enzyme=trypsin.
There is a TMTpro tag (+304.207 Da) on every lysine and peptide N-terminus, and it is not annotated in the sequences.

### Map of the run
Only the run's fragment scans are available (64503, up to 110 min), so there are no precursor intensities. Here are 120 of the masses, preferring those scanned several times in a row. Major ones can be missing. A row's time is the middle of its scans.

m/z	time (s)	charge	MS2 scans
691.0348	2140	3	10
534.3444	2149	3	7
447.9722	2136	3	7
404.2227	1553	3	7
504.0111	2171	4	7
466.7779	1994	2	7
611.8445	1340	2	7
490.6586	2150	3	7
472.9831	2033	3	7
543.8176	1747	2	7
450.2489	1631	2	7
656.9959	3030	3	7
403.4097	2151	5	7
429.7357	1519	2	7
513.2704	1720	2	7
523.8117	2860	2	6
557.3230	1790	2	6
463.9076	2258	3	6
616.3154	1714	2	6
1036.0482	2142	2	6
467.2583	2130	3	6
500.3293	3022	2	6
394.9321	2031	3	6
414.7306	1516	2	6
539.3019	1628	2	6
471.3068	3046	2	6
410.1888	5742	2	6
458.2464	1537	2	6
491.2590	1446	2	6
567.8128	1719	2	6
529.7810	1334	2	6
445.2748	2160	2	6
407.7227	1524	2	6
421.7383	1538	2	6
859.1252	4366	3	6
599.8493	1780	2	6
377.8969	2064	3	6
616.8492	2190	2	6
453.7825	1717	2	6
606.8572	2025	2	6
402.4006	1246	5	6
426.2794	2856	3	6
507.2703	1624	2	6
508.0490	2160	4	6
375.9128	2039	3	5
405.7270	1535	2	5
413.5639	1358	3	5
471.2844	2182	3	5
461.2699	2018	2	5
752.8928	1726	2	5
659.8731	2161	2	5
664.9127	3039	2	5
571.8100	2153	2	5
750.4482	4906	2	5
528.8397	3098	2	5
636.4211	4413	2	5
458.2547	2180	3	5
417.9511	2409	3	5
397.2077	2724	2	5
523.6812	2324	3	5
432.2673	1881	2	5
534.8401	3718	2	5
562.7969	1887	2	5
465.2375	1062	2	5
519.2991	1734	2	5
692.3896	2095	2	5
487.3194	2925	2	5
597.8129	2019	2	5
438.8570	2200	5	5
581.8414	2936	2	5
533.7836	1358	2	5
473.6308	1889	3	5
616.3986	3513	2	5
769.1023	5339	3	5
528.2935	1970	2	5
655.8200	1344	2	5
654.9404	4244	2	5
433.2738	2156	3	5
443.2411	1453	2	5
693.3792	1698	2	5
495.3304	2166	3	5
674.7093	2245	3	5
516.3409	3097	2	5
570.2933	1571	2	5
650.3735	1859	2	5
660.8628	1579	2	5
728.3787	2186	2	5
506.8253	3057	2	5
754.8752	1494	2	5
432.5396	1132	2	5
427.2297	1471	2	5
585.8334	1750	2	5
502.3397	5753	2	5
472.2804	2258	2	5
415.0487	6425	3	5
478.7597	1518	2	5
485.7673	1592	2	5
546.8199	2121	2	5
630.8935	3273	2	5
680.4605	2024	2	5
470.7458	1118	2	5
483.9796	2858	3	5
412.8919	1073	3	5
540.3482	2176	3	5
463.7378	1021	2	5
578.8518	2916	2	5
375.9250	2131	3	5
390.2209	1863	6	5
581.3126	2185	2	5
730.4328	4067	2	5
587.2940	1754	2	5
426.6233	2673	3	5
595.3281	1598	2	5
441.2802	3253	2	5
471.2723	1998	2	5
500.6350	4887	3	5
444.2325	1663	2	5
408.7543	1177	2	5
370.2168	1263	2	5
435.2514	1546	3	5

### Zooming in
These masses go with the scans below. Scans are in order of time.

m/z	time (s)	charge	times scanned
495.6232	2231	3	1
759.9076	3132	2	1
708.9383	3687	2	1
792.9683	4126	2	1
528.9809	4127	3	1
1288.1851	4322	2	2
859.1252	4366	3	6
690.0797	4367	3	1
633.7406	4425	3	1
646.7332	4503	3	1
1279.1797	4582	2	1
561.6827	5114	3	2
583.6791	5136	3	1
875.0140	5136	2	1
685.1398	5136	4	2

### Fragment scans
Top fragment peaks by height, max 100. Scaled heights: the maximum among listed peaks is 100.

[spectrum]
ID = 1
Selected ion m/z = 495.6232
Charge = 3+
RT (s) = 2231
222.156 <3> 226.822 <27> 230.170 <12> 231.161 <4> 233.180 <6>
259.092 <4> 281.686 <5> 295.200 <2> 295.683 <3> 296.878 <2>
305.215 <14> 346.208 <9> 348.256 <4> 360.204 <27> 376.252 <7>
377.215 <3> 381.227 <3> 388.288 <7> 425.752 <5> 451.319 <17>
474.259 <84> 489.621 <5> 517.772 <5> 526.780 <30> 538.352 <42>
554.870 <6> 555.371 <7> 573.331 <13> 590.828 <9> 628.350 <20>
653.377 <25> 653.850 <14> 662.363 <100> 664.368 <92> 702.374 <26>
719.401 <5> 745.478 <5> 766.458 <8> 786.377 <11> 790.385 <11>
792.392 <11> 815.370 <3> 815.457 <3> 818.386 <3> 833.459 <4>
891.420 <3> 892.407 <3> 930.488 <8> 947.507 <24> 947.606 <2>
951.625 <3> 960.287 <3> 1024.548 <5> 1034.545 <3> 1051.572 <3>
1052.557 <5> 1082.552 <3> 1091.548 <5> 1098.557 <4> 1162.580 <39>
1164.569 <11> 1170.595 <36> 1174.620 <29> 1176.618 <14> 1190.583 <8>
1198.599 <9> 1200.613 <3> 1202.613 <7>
Candidate peptides:
  REELDSK [very strong]
Peak labels: 451.319 -> y1, 538.352 -> y2, 653.377 -> y3, 766.458 -> y4, 1024.548 -> y6, 231.161 -> b1++, 295.683 -> b2++, 719.401 -> b3, 360.204 -> b3++, 947.507 -> b5, 474.259 -> b5++, 1034.545 -> b6, 517.772 -> b6++, 573.331 -> b2-NH3, 702.374 -> b3-NH3, 815.457 -> b4-NH3, 930.488 -> b5-NH3, 489.621 -> precursor-H2O+++, 305.215 -> cleaved tag

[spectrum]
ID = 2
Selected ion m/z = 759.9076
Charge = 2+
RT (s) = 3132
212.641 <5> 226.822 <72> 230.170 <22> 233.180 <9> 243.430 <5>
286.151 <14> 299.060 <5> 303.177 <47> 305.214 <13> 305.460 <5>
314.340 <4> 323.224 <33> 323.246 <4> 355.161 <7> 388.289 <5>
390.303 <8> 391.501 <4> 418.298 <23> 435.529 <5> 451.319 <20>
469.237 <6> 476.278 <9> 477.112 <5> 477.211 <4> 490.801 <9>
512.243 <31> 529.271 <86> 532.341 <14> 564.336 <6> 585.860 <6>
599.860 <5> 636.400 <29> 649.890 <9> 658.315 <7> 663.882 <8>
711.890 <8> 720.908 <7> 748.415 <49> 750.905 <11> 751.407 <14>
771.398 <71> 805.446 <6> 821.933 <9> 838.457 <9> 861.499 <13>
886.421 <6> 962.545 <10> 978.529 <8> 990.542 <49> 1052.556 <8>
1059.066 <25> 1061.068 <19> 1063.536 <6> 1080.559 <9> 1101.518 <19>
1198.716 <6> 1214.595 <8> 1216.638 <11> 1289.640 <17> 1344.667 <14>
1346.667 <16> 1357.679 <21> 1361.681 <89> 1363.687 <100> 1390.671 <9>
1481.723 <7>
Candidate peptides:
  LNTDLEPEQR [very strong]
Peak labels: 303.177 -> y2, 529.271 -> y4, 658.315 -> y5, 771.398 -> y6, 886.421 -> y7, 1101.518 -> y9, 418.298 -> b1, 532.341 -> b2, 748.415 -> b4, 861.499 -> b5, 990.542 -> b6, 1216.638 -> b8, 286.151 -> y2-NH3, 512.243 -> y4-NH3, 390.303 -> a1, 962.545 -> a6, 750.905 -> precursor-H2O++, 355.161 -> internal PEQ, 305.214 -> cleaved tag, 751.407 -> precursor-H2O++ isotope

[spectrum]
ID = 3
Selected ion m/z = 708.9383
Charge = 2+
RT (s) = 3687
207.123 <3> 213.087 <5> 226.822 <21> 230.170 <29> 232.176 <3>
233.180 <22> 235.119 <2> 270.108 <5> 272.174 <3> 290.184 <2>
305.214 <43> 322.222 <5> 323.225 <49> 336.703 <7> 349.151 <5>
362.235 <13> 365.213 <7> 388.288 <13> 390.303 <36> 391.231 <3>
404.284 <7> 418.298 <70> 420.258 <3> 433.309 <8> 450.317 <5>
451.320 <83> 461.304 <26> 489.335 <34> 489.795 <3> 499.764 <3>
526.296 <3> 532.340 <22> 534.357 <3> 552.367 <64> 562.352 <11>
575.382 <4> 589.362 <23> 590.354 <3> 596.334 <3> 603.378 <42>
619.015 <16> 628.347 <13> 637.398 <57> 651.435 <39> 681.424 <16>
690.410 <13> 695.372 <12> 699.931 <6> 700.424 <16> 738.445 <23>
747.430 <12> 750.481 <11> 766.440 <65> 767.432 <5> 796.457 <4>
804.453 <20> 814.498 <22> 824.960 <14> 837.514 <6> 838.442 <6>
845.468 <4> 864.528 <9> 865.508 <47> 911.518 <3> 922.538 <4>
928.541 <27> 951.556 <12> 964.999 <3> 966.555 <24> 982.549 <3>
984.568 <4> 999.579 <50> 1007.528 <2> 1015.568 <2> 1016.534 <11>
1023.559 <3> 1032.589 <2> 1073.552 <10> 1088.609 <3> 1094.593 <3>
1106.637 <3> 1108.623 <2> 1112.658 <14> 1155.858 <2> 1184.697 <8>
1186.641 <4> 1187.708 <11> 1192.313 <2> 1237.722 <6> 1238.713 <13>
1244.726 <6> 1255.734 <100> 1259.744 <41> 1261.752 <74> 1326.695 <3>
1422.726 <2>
Candidate peptides:
  IANYVTK [very strong]
Peak labels: 451.320 -> y1, 552.367 -> y2, 651.435 -> y3, 814.498 -> y4, 928.541 -> y5, 999.579 -> y6, 418.298 -> b1, 489.335 -> b2, 603.378 -> b3, 766.440 -> b4, 865.508 -> b5, 966.555 -> b6, 433.309 -> y1-H2O, 534.357 -> y2-H2O, 911.518 -> y5-NH3, 982.549 -> y6-NH3, 390.303 -> a1, 575.382 -> a3, 738.445 -> a4, 837.514 -> a5, 699.931 -> precursor-H2O++, 700.424 -> precursor-NH3++, 349.151 -> internal ANY, 305.214 -> cleaved tag

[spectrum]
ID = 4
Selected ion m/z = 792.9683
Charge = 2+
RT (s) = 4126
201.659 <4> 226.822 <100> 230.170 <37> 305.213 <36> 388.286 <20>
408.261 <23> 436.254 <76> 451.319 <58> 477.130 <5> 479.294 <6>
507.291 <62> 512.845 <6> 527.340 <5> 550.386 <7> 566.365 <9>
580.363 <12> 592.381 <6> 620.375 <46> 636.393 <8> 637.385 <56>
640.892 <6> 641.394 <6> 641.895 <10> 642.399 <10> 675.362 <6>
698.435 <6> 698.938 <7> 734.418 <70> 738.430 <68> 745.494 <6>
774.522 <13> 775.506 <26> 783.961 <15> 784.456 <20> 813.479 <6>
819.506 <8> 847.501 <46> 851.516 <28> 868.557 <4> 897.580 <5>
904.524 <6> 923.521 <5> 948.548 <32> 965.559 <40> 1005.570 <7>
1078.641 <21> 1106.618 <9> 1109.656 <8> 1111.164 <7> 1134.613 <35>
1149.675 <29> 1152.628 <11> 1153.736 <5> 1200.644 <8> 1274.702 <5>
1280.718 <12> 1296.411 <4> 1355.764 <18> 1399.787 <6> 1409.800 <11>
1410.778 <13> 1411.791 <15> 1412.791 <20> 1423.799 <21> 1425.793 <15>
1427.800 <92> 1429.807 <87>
Candidate peptides:
  MALNLTGEK [very strong]
Peak labels: 451.319 -> y1, 580.363 -> y2, 637.385 -> y3, 738.430 -> y4, 851.516 -> y5, 965.559 -> y6, 1078.641 -> y7, 1149.675 -> y8, 436.254 -> b1, 507.291 -> b2, 620.375 -> b3, 734.418 -> b4, 847.501 -> b5, 948.548 -> b6, 1005.570 -> b7, 1134.613 -> b8, 408.261 -> a1, 479.294 -> a2, 592.381 -> a3, 819.506 -> a5, 1106.618 -> a8, 783.961 -> precursor-H2O++, 784.456 -> precursor-NH3++, 305.213 -> cleaved tag

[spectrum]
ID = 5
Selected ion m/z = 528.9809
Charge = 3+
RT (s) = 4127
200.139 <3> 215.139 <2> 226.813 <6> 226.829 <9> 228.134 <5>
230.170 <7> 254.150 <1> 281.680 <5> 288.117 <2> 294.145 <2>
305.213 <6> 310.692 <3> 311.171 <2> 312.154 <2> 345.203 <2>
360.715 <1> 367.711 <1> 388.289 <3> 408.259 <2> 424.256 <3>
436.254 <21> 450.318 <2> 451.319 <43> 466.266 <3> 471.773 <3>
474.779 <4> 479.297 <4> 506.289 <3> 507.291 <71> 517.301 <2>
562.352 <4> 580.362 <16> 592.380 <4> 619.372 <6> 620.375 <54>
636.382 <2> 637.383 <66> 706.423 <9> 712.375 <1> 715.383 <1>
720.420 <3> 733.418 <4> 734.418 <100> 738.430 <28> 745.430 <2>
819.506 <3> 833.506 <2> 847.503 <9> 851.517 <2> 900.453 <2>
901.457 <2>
The same neutral mass as scan 4, in a different charge state and at about the same time. Shared peaks include that scan's b3, b4, b5, y1, y2, y3, y4 and y5.
Candidate peptides:
  MALNLTGEK [very strong]
Peak labels: 451.319 -> y1, 580.362 -> y2, 637.383 -> y3, 738.430 -> y4, 851.517 -> y5, 436.254 -> b1, 507.291 -> b2, 620.375 -> b3, 734.418 -> b4, 847.503 -> b5, 562.352 -> y2-H2O, 281.680 -> y2-H2O++, 619.372 -> y3-H2O, 720.420 -> y4-H2O, 360.715 -> y4-H2O++, 833.506 -> y5-H2O, 408.259 -> a1, 479.297 -> a2, 592.380 -> a3, 706.423 -> a4, 819.506 -> a5, 200.139 -> internal LN-CO, 215.139 -> internal LT, 228.134 -> internal LN, 288.117 -> internal TGE, 305.213 -> cleaved tag

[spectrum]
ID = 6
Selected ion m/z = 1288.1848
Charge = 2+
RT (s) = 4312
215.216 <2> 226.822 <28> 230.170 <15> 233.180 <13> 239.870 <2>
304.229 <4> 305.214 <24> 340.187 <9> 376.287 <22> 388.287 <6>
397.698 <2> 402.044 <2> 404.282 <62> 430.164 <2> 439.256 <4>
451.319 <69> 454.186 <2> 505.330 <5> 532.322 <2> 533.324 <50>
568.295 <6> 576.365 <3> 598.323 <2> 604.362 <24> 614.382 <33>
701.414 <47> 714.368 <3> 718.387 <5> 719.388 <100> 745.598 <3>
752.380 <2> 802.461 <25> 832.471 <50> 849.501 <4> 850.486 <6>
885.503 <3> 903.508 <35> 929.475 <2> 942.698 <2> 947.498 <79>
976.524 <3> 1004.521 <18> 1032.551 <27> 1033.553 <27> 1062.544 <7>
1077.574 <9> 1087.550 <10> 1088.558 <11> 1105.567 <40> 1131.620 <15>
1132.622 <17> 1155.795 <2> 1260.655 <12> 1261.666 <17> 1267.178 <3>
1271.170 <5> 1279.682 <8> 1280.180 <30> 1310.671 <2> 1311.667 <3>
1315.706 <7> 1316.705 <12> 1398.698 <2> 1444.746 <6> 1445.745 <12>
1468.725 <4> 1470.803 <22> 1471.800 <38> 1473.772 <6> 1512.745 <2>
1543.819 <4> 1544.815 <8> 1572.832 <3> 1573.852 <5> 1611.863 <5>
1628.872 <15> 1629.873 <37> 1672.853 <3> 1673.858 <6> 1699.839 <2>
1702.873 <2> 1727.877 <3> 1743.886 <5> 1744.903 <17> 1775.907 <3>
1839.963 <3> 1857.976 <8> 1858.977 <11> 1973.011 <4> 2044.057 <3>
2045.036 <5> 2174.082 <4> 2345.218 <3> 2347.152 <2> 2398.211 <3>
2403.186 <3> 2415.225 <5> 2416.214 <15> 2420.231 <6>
Candidate peptides:
  VEADLN[Deamidated]GTPIEVETTSYK [very strong]
Peak labels: 451.319 -> y1, 614.382 -> y2, 701.414 -> y3, 802.461 -> y4, 903.508 -> y5, 1032.551 -> y6, 1131.620 -> y7, 1260.655 -> y8, 1470.803 -> y10, 1628.872 -> y12, 1743.886 -> y13, 404.282 -> b1, 533.324 -> b2, 604.362 -> b3, 719.388 -> b4, 832.471 -> b5, 947.498 -> b6, 1004.521 -> b7, 1105.567 -> b8, 1315.706 -> b10, 1444.746 -> b11, 1543.819 -> b12, 1672.853 -> b13, 885.503 -> y5-H2O, 1839.963 -> y14-NH3, 1087.550 -> b8-H2O, 376.287 -> a1, 505.330 -> a2, 576.365 -> a3, 976.524 -> a7, 1077.574 -> a8, 340.187 -> internal PIE, 439.256 -> internal PIEV, 568.295 -> internal PIEVE, 305.214 -> cleaved tag, 1033.553 -> y6 isotope, 1088.558 -> b8-H2O isotope, 1132.622 -> y7 isotope, 1261.666 -> y8 isotope, 1471.800 -> y10 isotope, 1673.858 -> b13 isotope

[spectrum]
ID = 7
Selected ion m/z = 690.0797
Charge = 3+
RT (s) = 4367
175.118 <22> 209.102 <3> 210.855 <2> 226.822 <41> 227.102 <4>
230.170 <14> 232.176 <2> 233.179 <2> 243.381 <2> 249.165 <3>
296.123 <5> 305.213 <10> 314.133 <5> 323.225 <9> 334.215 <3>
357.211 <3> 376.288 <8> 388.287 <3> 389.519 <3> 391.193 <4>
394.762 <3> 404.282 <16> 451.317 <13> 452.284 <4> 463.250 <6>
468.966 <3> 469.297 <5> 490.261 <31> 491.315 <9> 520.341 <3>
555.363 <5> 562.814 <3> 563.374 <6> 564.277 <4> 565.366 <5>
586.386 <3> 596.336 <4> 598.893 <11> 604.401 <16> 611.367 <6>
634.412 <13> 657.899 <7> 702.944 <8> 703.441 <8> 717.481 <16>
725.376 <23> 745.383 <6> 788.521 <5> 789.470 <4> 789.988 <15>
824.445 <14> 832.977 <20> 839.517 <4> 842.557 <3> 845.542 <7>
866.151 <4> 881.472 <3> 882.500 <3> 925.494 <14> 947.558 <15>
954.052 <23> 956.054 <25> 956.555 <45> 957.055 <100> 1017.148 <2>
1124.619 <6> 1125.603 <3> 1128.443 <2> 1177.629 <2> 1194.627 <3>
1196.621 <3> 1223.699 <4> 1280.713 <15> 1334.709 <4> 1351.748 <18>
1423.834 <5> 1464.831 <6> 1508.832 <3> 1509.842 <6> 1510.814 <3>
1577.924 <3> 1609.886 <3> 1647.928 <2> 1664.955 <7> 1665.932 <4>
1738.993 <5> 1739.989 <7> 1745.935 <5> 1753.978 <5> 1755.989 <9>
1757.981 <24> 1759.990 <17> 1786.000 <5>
Candidate peptides:
  VSLIAGVSKDVTDR [very strong]
Peak labels: 175.118 -> y1, 391.193 -> y3, 490.261 -> y4, 1124.619 -> y7, 562.814 -> y7++, 1223.699 -> y8, 1280.713 -> y9, 1351.748 -> y10, 1464.831 -> y11, 1577.924 -> y12, 1664.955 -> y13, 832.977 -> y13++, 404.282 -> b1, 491.315 -> b2, 604.401 -> b3, 717.481 -> b4, 788.521 -> b5, 845.542 -> b6, 789.988 -> b10++, 839.517 -> b11++, 947.558 -> b13++, 1647.928 -> y13-NH3, 586.386 -> b3-H2O, 376.288 -> a1, 305.213 -> cleaved tag

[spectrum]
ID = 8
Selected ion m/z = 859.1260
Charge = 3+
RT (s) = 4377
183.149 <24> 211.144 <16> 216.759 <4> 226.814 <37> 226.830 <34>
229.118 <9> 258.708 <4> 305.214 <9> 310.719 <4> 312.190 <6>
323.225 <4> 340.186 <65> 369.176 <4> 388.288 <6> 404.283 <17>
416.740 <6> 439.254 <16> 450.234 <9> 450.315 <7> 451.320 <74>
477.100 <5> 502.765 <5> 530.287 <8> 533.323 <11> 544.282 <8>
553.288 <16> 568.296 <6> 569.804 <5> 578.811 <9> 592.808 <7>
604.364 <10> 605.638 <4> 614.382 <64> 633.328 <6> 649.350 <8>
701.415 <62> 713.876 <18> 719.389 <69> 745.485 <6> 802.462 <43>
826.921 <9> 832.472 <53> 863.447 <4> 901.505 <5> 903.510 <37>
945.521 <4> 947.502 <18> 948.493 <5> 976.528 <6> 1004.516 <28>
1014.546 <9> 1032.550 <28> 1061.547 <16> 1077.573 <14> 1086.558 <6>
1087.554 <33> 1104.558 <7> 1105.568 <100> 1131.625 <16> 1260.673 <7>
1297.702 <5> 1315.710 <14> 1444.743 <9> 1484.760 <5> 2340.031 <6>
The same neutral mass as scan 6, in a different charge state. Shared peaks include that scan's y1, y2, y3, y4, y5, y6, y7 and y8.
Candidate peptides:
  VEADLN[Deamidated]GTPIEVETTSYK [very strong]
Peak labels: 451.320 -> y1, 614.382 -> y2, 701.415 -> y3, 802.462 -> y4, 903.510 -> y5, 1032.550 -> y6, 1131.625 -> y7, 1260.673 -> y8, 1086.558 -> y17++, 404.283 -> b1, 533.323 -> b2, 604.364 -> b3, 719.389 -> b4, 832.472 -> b5, 947.502 -> b6, 1004.516 -> b7, 1105.568 -> b8, 1315.710 -> b10, 1444.743 -> b11, 1014.546 -> y6-H2O, 863.447 -> y13-H2O++, 1087.554 -> b8-H2O, 1297.702 -> b10-H2O, 976.528 -> a7, 1077.573 -> a8, 183.149 -> internal PI-CO, 211.144 -> internal PI, 229.118 -> internal DL, 312.190 -> internal TPI, 340.186 -> internal PIE, 439.254 -> internal PIEV, 568.296 -> internal PIEVE, 305.214 -> cleaved tag

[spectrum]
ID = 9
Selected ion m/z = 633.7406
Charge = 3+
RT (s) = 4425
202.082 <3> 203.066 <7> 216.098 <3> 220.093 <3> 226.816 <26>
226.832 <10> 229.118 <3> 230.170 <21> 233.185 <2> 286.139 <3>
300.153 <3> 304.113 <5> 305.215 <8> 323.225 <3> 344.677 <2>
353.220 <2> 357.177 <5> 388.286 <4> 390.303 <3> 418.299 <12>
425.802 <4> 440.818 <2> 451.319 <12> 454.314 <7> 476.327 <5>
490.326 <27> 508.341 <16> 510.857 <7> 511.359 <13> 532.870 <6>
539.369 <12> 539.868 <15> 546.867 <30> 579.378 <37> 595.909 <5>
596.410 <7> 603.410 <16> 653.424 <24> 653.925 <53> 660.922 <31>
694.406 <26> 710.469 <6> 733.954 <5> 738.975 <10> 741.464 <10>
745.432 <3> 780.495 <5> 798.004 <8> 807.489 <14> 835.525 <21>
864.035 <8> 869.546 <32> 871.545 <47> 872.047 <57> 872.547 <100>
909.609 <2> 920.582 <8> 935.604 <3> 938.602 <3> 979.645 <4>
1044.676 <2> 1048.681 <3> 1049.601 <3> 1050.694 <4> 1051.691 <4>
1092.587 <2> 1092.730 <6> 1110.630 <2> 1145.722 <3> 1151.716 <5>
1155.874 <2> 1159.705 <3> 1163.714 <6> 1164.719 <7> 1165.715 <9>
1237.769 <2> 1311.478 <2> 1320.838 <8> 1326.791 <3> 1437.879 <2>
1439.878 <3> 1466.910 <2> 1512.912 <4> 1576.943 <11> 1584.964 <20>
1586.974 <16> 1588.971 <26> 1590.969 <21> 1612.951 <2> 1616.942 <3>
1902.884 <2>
Candidate peptides:
  LKELIDAGK [very strong]
Peak labels: 451.319 -> y1, 508.341 -> y2, 579.378 -> y3, 694.406 -> y4, 807.489 -> y5, 920.582 -> y6, 741.464 -> y8++, 418.299 -> b1, 425.802 -> b2++, 979.645 -> b3, 490.326 -> b3++, 1092.730 -> b4, 546.867 -> b4++, 603.410 -> b5++, 1320.838 -> b6, 660.922 -> b6++, 390.303 -> a1, 300.153 -> internal IDA, 357.177 -> internal IDAG, 305.215 -> cleaved tag

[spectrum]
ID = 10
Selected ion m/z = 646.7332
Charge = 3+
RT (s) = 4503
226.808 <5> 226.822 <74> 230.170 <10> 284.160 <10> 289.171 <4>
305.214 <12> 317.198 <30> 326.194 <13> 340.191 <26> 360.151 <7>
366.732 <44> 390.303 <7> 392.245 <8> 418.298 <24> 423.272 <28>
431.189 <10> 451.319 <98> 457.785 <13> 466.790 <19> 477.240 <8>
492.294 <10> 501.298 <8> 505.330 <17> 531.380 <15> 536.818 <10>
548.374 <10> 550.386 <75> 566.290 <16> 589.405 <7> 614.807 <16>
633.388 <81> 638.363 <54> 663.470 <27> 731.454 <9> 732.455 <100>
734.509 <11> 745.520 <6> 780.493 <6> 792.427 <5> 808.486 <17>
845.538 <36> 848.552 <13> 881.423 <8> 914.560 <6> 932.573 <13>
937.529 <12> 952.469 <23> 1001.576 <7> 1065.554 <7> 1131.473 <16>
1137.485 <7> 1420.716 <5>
Candidate peptides:
  SIQVISSANALVK [very strong]
Peak labels: 451.319 -> y1, 550.386 -> y2, 663.470 -> y3, 734.509 -> y4, 848.552 -> y5, 392.245 -> b1, 505.330 -> b2, 633.388 -> b3, 732.455 -> b4, 845.538 -> b5, 932.573 -> b6, 914.560 -> b6-H2O, 360.151 -> internal SSAN, 305.214 -> cleaved tag

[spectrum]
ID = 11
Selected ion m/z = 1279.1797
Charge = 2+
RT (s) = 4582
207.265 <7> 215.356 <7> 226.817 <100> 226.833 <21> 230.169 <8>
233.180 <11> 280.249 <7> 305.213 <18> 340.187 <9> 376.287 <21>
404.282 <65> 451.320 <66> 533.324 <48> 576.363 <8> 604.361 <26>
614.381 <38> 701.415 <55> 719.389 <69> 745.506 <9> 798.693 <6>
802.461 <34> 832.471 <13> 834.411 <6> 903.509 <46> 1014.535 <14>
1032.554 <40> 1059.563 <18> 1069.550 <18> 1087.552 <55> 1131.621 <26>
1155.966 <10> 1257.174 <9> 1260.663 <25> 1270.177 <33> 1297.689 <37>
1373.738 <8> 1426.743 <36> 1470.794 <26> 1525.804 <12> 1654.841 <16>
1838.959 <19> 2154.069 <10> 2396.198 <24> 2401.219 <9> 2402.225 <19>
Relative to scan 6, the neutral mass is about 18.01 Da lighter. Recurring here: that scan's y2, y3, y4, y5, y6, y7, y8 and y10. Moved by the same mass: that scan's b8 to 1087.552, b10 to 1297.689, b11 to 1426.743, b12 to 1525.804, b13 to 1654.841.
Candidate peptides:
  VEADLN[Ammonia-loss]GTPIEVETTSYK [moderate]
Peak labels: 451.320 -> y1, 614.381 -> y2, 701.415 -> y3, 802.461 -> y4, 903.509 -> y5, 1032.554 -> y6, 1131.621 -> y7, 1260.663 -> y8, 1373.738 -> y9, 1470.794 -> y10, 1838.959 -> y14, 2154.069 -> y17, 404.282 -> b1, 533.324 -> b2, 604.361 -> b3, 719.389 -> b4, 832.471 -> b5, 1087.552 -> b8, 1297.689 -> b10, 1426.743 -> b11, 1525.804 -> b12, 1654.841 -> b13, 1014.535 -> y6-H2O, 1069.550 -> b8-H2O, 376.287 -> a1, 576.363 -> a3, 1059.563 -> a8, 1270.177 -> precursor-H2O++, 340.187 -> internal PIE, 305.213 -> cleaved tag

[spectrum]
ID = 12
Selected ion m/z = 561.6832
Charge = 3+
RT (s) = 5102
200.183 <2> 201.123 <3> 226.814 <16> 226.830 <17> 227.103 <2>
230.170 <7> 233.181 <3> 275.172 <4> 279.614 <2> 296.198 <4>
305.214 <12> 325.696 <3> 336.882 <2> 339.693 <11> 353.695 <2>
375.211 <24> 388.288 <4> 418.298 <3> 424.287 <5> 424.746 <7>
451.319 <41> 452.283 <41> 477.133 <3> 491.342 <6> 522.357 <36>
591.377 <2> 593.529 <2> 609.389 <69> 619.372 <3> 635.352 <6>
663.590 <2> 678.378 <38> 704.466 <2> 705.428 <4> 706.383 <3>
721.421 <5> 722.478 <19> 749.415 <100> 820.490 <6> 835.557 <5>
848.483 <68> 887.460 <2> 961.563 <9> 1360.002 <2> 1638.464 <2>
Candidate peptides:
  FPEAVLLSAK [very strong]
Peak labels: 451.319 -> y1, 522.357 -> y2, 609.389 -> y3, 722.478 -> y4, 835.557 -> y5, 452.283 -> b1, 678.378 -> b3, 749.415 -> b4, 848.483 -> b5, 961.563 -> b6, 591.377 -> y3-H2O, 704.466 -> y4-H2O, 424.287 -> a1, 721.421 -> a4, 820.490 -> a5, 201.123 -> internal LS, 227.103 -> internal PE, 305.214 -> cleaved tag

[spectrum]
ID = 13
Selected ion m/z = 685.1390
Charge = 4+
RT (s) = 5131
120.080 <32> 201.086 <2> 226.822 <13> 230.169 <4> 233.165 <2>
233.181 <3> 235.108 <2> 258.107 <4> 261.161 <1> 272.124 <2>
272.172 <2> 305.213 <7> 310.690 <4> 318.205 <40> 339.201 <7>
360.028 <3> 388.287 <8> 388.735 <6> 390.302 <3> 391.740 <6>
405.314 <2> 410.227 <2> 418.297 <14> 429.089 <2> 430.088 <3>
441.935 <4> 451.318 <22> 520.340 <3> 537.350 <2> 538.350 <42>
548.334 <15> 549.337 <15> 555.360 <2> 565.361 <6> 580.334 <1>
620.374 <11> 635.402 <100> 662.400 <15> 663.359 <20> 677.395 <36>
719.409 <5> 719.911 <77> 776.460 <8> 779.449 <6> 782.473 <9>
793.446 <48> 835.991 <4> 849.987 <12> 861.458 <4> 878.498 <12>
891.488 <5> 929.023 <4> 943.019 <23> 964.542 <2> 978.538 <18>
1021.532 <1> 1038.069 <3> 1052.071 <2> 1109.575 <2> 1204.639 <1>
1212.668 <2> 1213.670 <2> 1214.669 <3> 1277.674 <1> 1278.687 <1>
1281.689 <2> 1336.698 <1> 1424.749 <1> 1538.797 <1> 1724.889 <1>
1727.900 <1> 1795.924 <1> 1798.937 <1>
Candidate peptides:
  IMAGVDKDFLGEAFPSK [very strong]
Peak labels: 451.318 -> y1, 538.350 -> y2, 635.402 -> y3, 318.205 -> y3++, 782.473 -> y4, 391.740 -> y4++, 418.297 -> b1, 549.337 -> b2, 620.374 -> b3, 677.395 -> b4, 776.460 -> b5, 891.488 -> b6, 662.400 -> b7++, 719.911 -> b8++, 793.446 -> b9++, 849.987 -> b10++, 878.498 -> b11++, 943.019 -> b12++, 978.538 -> b13++, 1052.071 -> b14++, 520.340 -> y2-H2O, 964.542 -> y6-H2O, 390.302 -> a1, 201.086 -> internal EA, 233.165 -> internal FL-CO, 258.107 -> internal GEA, 261.161 -> internal FL, 272.124 -> internal GVD, 548.334 -> internal DK, 663.359 -> internal DKD, 120.080 -> immonium F, 305.213 -> cleaved tag

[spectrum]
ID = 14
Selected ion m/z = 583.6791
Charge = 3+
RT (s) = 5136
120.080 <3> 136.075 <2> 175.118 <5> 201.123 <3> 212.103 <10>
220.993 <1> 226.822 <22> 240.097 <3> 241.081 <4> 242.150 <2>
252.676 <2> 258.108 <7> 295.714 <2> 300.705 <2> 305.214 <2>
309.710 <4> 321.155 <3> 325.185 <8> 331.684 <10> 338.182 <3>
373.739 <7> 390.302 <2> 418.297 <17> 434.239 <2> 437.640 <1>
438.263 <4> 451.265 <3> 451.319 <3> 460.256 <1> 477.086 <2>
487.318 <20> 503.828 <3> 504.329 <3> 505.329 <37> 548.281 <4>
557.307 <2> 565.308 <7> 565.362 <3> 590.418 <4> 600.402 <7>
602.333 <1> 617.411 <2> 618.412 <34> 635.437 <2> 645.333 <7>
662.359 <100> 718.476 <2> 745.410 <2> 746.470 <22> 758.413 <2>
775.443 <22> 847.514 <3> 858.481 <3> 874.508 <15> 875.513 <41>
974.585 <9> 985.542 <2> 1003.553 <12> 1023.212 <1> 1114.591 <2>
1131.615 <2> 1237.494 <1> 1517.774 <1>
Candidate peptides:
  ISIQEVIPNIYR [very strong]
Peak labels: 175.118 -> y1, 338.182 -> y2, 451.265 -> y3, 565.308 -> y4, 662.359 -> y5, 331.684 -> y5++, 775.443 -> y6, 874.508 -> y7, 1003.553 -> y8, 1131.615 -> y9, 418.297 -> b1, 505.329 -> b2, 618.412 -> b3, 746.470 -> b4, 875.513 -> b5, 974.585 -> b6, 321.155 -> y2-NH3, 434.239 -> y3-NH3, 548.281 -> y4-NH3, 645.333 -> y5-NH3, 758.413 -> y6-NH3, 985.542 -> y8-H2O, 1114.591 -> y9-NH3, 557.307 -> y9-H2O++, 487.318 -> b2-H2O, 600.402 -> b3-H2O, 858.481 -> b5-NH3, 390.302 -> a1, 590.418 -> a3, 718.476 -> a4, 847.514 -> a5, 201.123 -> internal SI, 212.103 -> internal PN, 240.097 -> internal QE-H2O, 242.150 -> internal IQ, 258.108 -> internal QE, 325.185 -> internal IPN, 136.075 -> immonium Y, 305.214 -> cleaved tag

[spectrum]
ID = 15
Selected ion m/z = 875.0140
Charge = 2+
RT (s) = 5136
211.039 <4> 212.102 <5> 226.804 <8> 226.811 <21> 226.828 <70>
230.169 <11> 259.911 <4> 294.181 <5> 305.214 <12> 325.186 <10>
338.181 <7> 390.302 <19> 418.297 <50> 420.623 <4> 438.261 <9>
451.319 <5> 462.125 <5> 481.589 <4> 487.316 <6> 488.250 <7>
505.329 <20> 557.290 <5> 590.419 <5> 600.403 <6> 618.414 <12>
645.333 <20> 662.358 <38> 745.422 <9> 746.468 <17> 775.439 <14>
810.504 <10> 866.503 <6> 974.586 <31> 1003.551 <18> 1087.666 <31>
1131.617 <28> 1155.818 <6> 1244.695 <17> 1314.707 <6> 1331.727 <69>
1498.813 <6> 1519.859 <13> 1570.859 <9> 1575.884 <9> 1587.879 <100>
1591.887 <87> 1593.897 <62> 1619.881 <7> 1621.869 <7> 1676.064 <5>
The same neutral mass as scan 14, in a different charge state and at about the same time. Recurring here: that scan's b3, b4, b6, y2, y5, y6, y8 and y9.
Candidate peptides:
  ISIQEVIPNIYR [very strong]
Peak labels: 338.181 -> y2, 662.358 -> y5, 775.439 -> y6, 1003.551 -> y8, 1131.617 -> y9, 1244.695 -> y10, 1331.727 -> y11, 418.297 -> b1, 505.329 -> b2, 618.414 -> b3, 746.468 -> b4, 974.586 -> b6, 1087.666 -> b7, 645.333 -> y5-NH3, 1314.707 -> y11-NH3, 487.316 -> b2-H2O, 600.403 -> b3-H2O, 390.302 -> a1, 590.419 -> a3, 866.503 -> precursor-NH3++, 212.102 -> internal PN, 325.186 -> internal IPN, 488.250 -> internal PNIY, 305.214 -> cleaved tag

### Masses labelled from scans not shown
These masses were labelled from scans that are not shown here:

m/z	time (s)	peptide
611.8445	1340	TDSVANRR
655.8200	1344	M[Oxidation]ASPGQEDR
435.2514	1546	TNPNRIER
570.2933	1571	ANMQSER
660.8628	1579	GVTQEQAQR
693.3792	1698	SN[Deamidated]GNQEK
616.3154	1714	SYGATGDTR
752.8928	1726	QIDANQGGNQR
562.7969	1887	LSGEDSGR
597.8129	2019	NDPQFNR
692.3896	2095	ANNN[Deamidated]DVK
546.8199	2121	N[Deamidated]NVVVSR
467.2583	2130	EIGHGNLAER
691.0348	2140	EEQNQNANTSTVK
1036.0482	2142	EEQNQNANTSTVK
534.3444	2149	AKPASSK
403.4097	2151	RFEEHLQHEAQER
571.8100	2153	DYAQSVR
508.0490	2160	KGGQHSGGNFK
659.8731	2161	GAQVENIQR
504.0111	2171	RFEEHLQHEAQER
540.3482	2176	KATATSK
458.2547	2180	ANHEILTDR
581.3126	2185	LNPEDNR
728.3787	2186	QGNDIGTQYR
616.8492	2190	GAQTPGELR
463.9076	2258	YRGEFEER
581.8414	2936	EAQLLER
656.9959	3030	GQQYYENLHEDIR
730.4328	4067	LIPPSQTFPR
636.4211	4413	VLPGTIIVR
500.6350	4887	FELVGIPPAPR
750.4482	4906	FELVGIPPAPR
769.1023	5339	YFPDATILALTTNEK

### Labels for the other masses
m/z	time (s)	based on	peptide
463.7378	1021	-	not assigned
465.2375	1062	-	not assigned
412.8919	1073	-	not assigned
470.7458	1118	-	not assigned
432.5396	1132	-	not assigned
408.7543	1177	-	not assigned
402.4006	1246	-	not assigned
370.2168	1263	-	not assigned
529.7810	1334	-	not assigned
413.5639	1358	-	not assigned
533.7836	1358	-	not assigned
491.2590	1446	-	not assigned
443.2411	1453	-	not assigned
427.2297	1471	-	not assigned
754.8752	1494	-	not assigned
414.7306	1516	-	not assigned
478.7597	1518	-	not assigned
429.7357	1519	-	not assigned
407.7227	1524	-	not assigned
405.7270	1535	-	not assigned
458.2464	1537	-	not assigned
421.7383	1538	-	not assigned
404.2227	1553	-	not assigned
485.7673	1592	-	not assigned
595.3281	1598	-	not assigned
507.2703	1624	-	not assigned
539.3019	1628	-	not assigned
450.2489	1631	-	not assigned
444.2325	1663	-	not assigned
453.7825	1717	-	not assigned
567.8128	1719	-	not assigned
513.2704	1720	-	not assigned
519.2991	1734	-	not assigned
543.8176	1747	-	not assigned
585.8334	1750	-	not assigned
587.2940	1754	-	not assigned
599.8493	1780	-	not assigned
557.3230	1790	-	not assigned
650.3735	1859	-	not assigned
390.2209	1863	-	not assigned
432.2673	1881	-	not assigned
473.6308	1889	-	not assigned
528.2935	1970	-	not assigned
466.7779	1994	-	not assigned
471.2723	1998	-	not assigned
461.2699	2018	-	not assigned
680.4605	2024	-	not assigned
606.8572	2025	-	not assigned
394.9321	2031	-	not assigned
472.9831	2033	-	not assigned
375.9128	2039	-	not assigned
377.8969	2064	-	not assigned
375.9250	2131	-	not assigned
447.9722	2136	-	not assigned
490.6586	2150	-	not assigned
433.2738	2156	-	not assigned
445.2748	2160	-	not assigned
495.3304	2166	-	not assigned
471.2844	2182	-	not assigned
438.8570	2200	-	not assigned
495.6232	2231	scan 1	REELDSK
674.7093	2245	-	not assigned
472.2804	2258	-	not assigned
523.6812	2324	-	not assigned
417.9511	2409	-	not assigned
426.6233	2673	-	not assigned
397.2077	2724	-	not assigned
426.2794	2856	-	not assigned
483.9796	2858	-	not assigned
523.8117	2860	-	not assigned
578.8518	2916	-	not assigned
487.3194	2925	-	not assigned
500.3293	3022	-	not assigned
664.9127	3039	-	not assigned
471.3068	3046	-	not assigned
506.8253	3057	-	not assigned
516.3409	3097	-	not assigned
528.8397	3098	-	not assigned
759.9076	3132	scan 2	LNTDLEPEQR
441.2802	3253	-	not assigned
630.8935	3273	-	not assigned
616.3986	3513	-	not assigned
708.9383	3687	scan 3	IANYVTK
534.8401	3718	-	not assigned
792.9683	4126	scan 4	MALNLTGEK
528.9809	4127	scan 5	MALNLTGEK
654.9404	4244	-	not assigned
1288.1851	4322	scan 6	VEADLN[Deamidated]GTPIEVETTSYK
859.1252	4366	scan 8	VEADLN[Deamidated]GTPIEVETTSYK
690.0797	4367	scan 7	VSLIAGVSKDVTDR
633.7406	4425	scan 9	LKELIDAGK
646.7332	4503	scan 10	SIQVISSANALVK
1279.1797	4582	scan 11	VEADLN[Ammonia-loss]GTPIEVETTSYK (uncertain)
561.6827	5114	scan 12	FPEAVLLSAK
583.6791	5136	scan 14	ISIQEVIPNIYR
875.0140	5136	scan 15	ISIQEVIPNIYR
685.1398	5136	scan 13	IMAGVDKDFLGEAFPSK
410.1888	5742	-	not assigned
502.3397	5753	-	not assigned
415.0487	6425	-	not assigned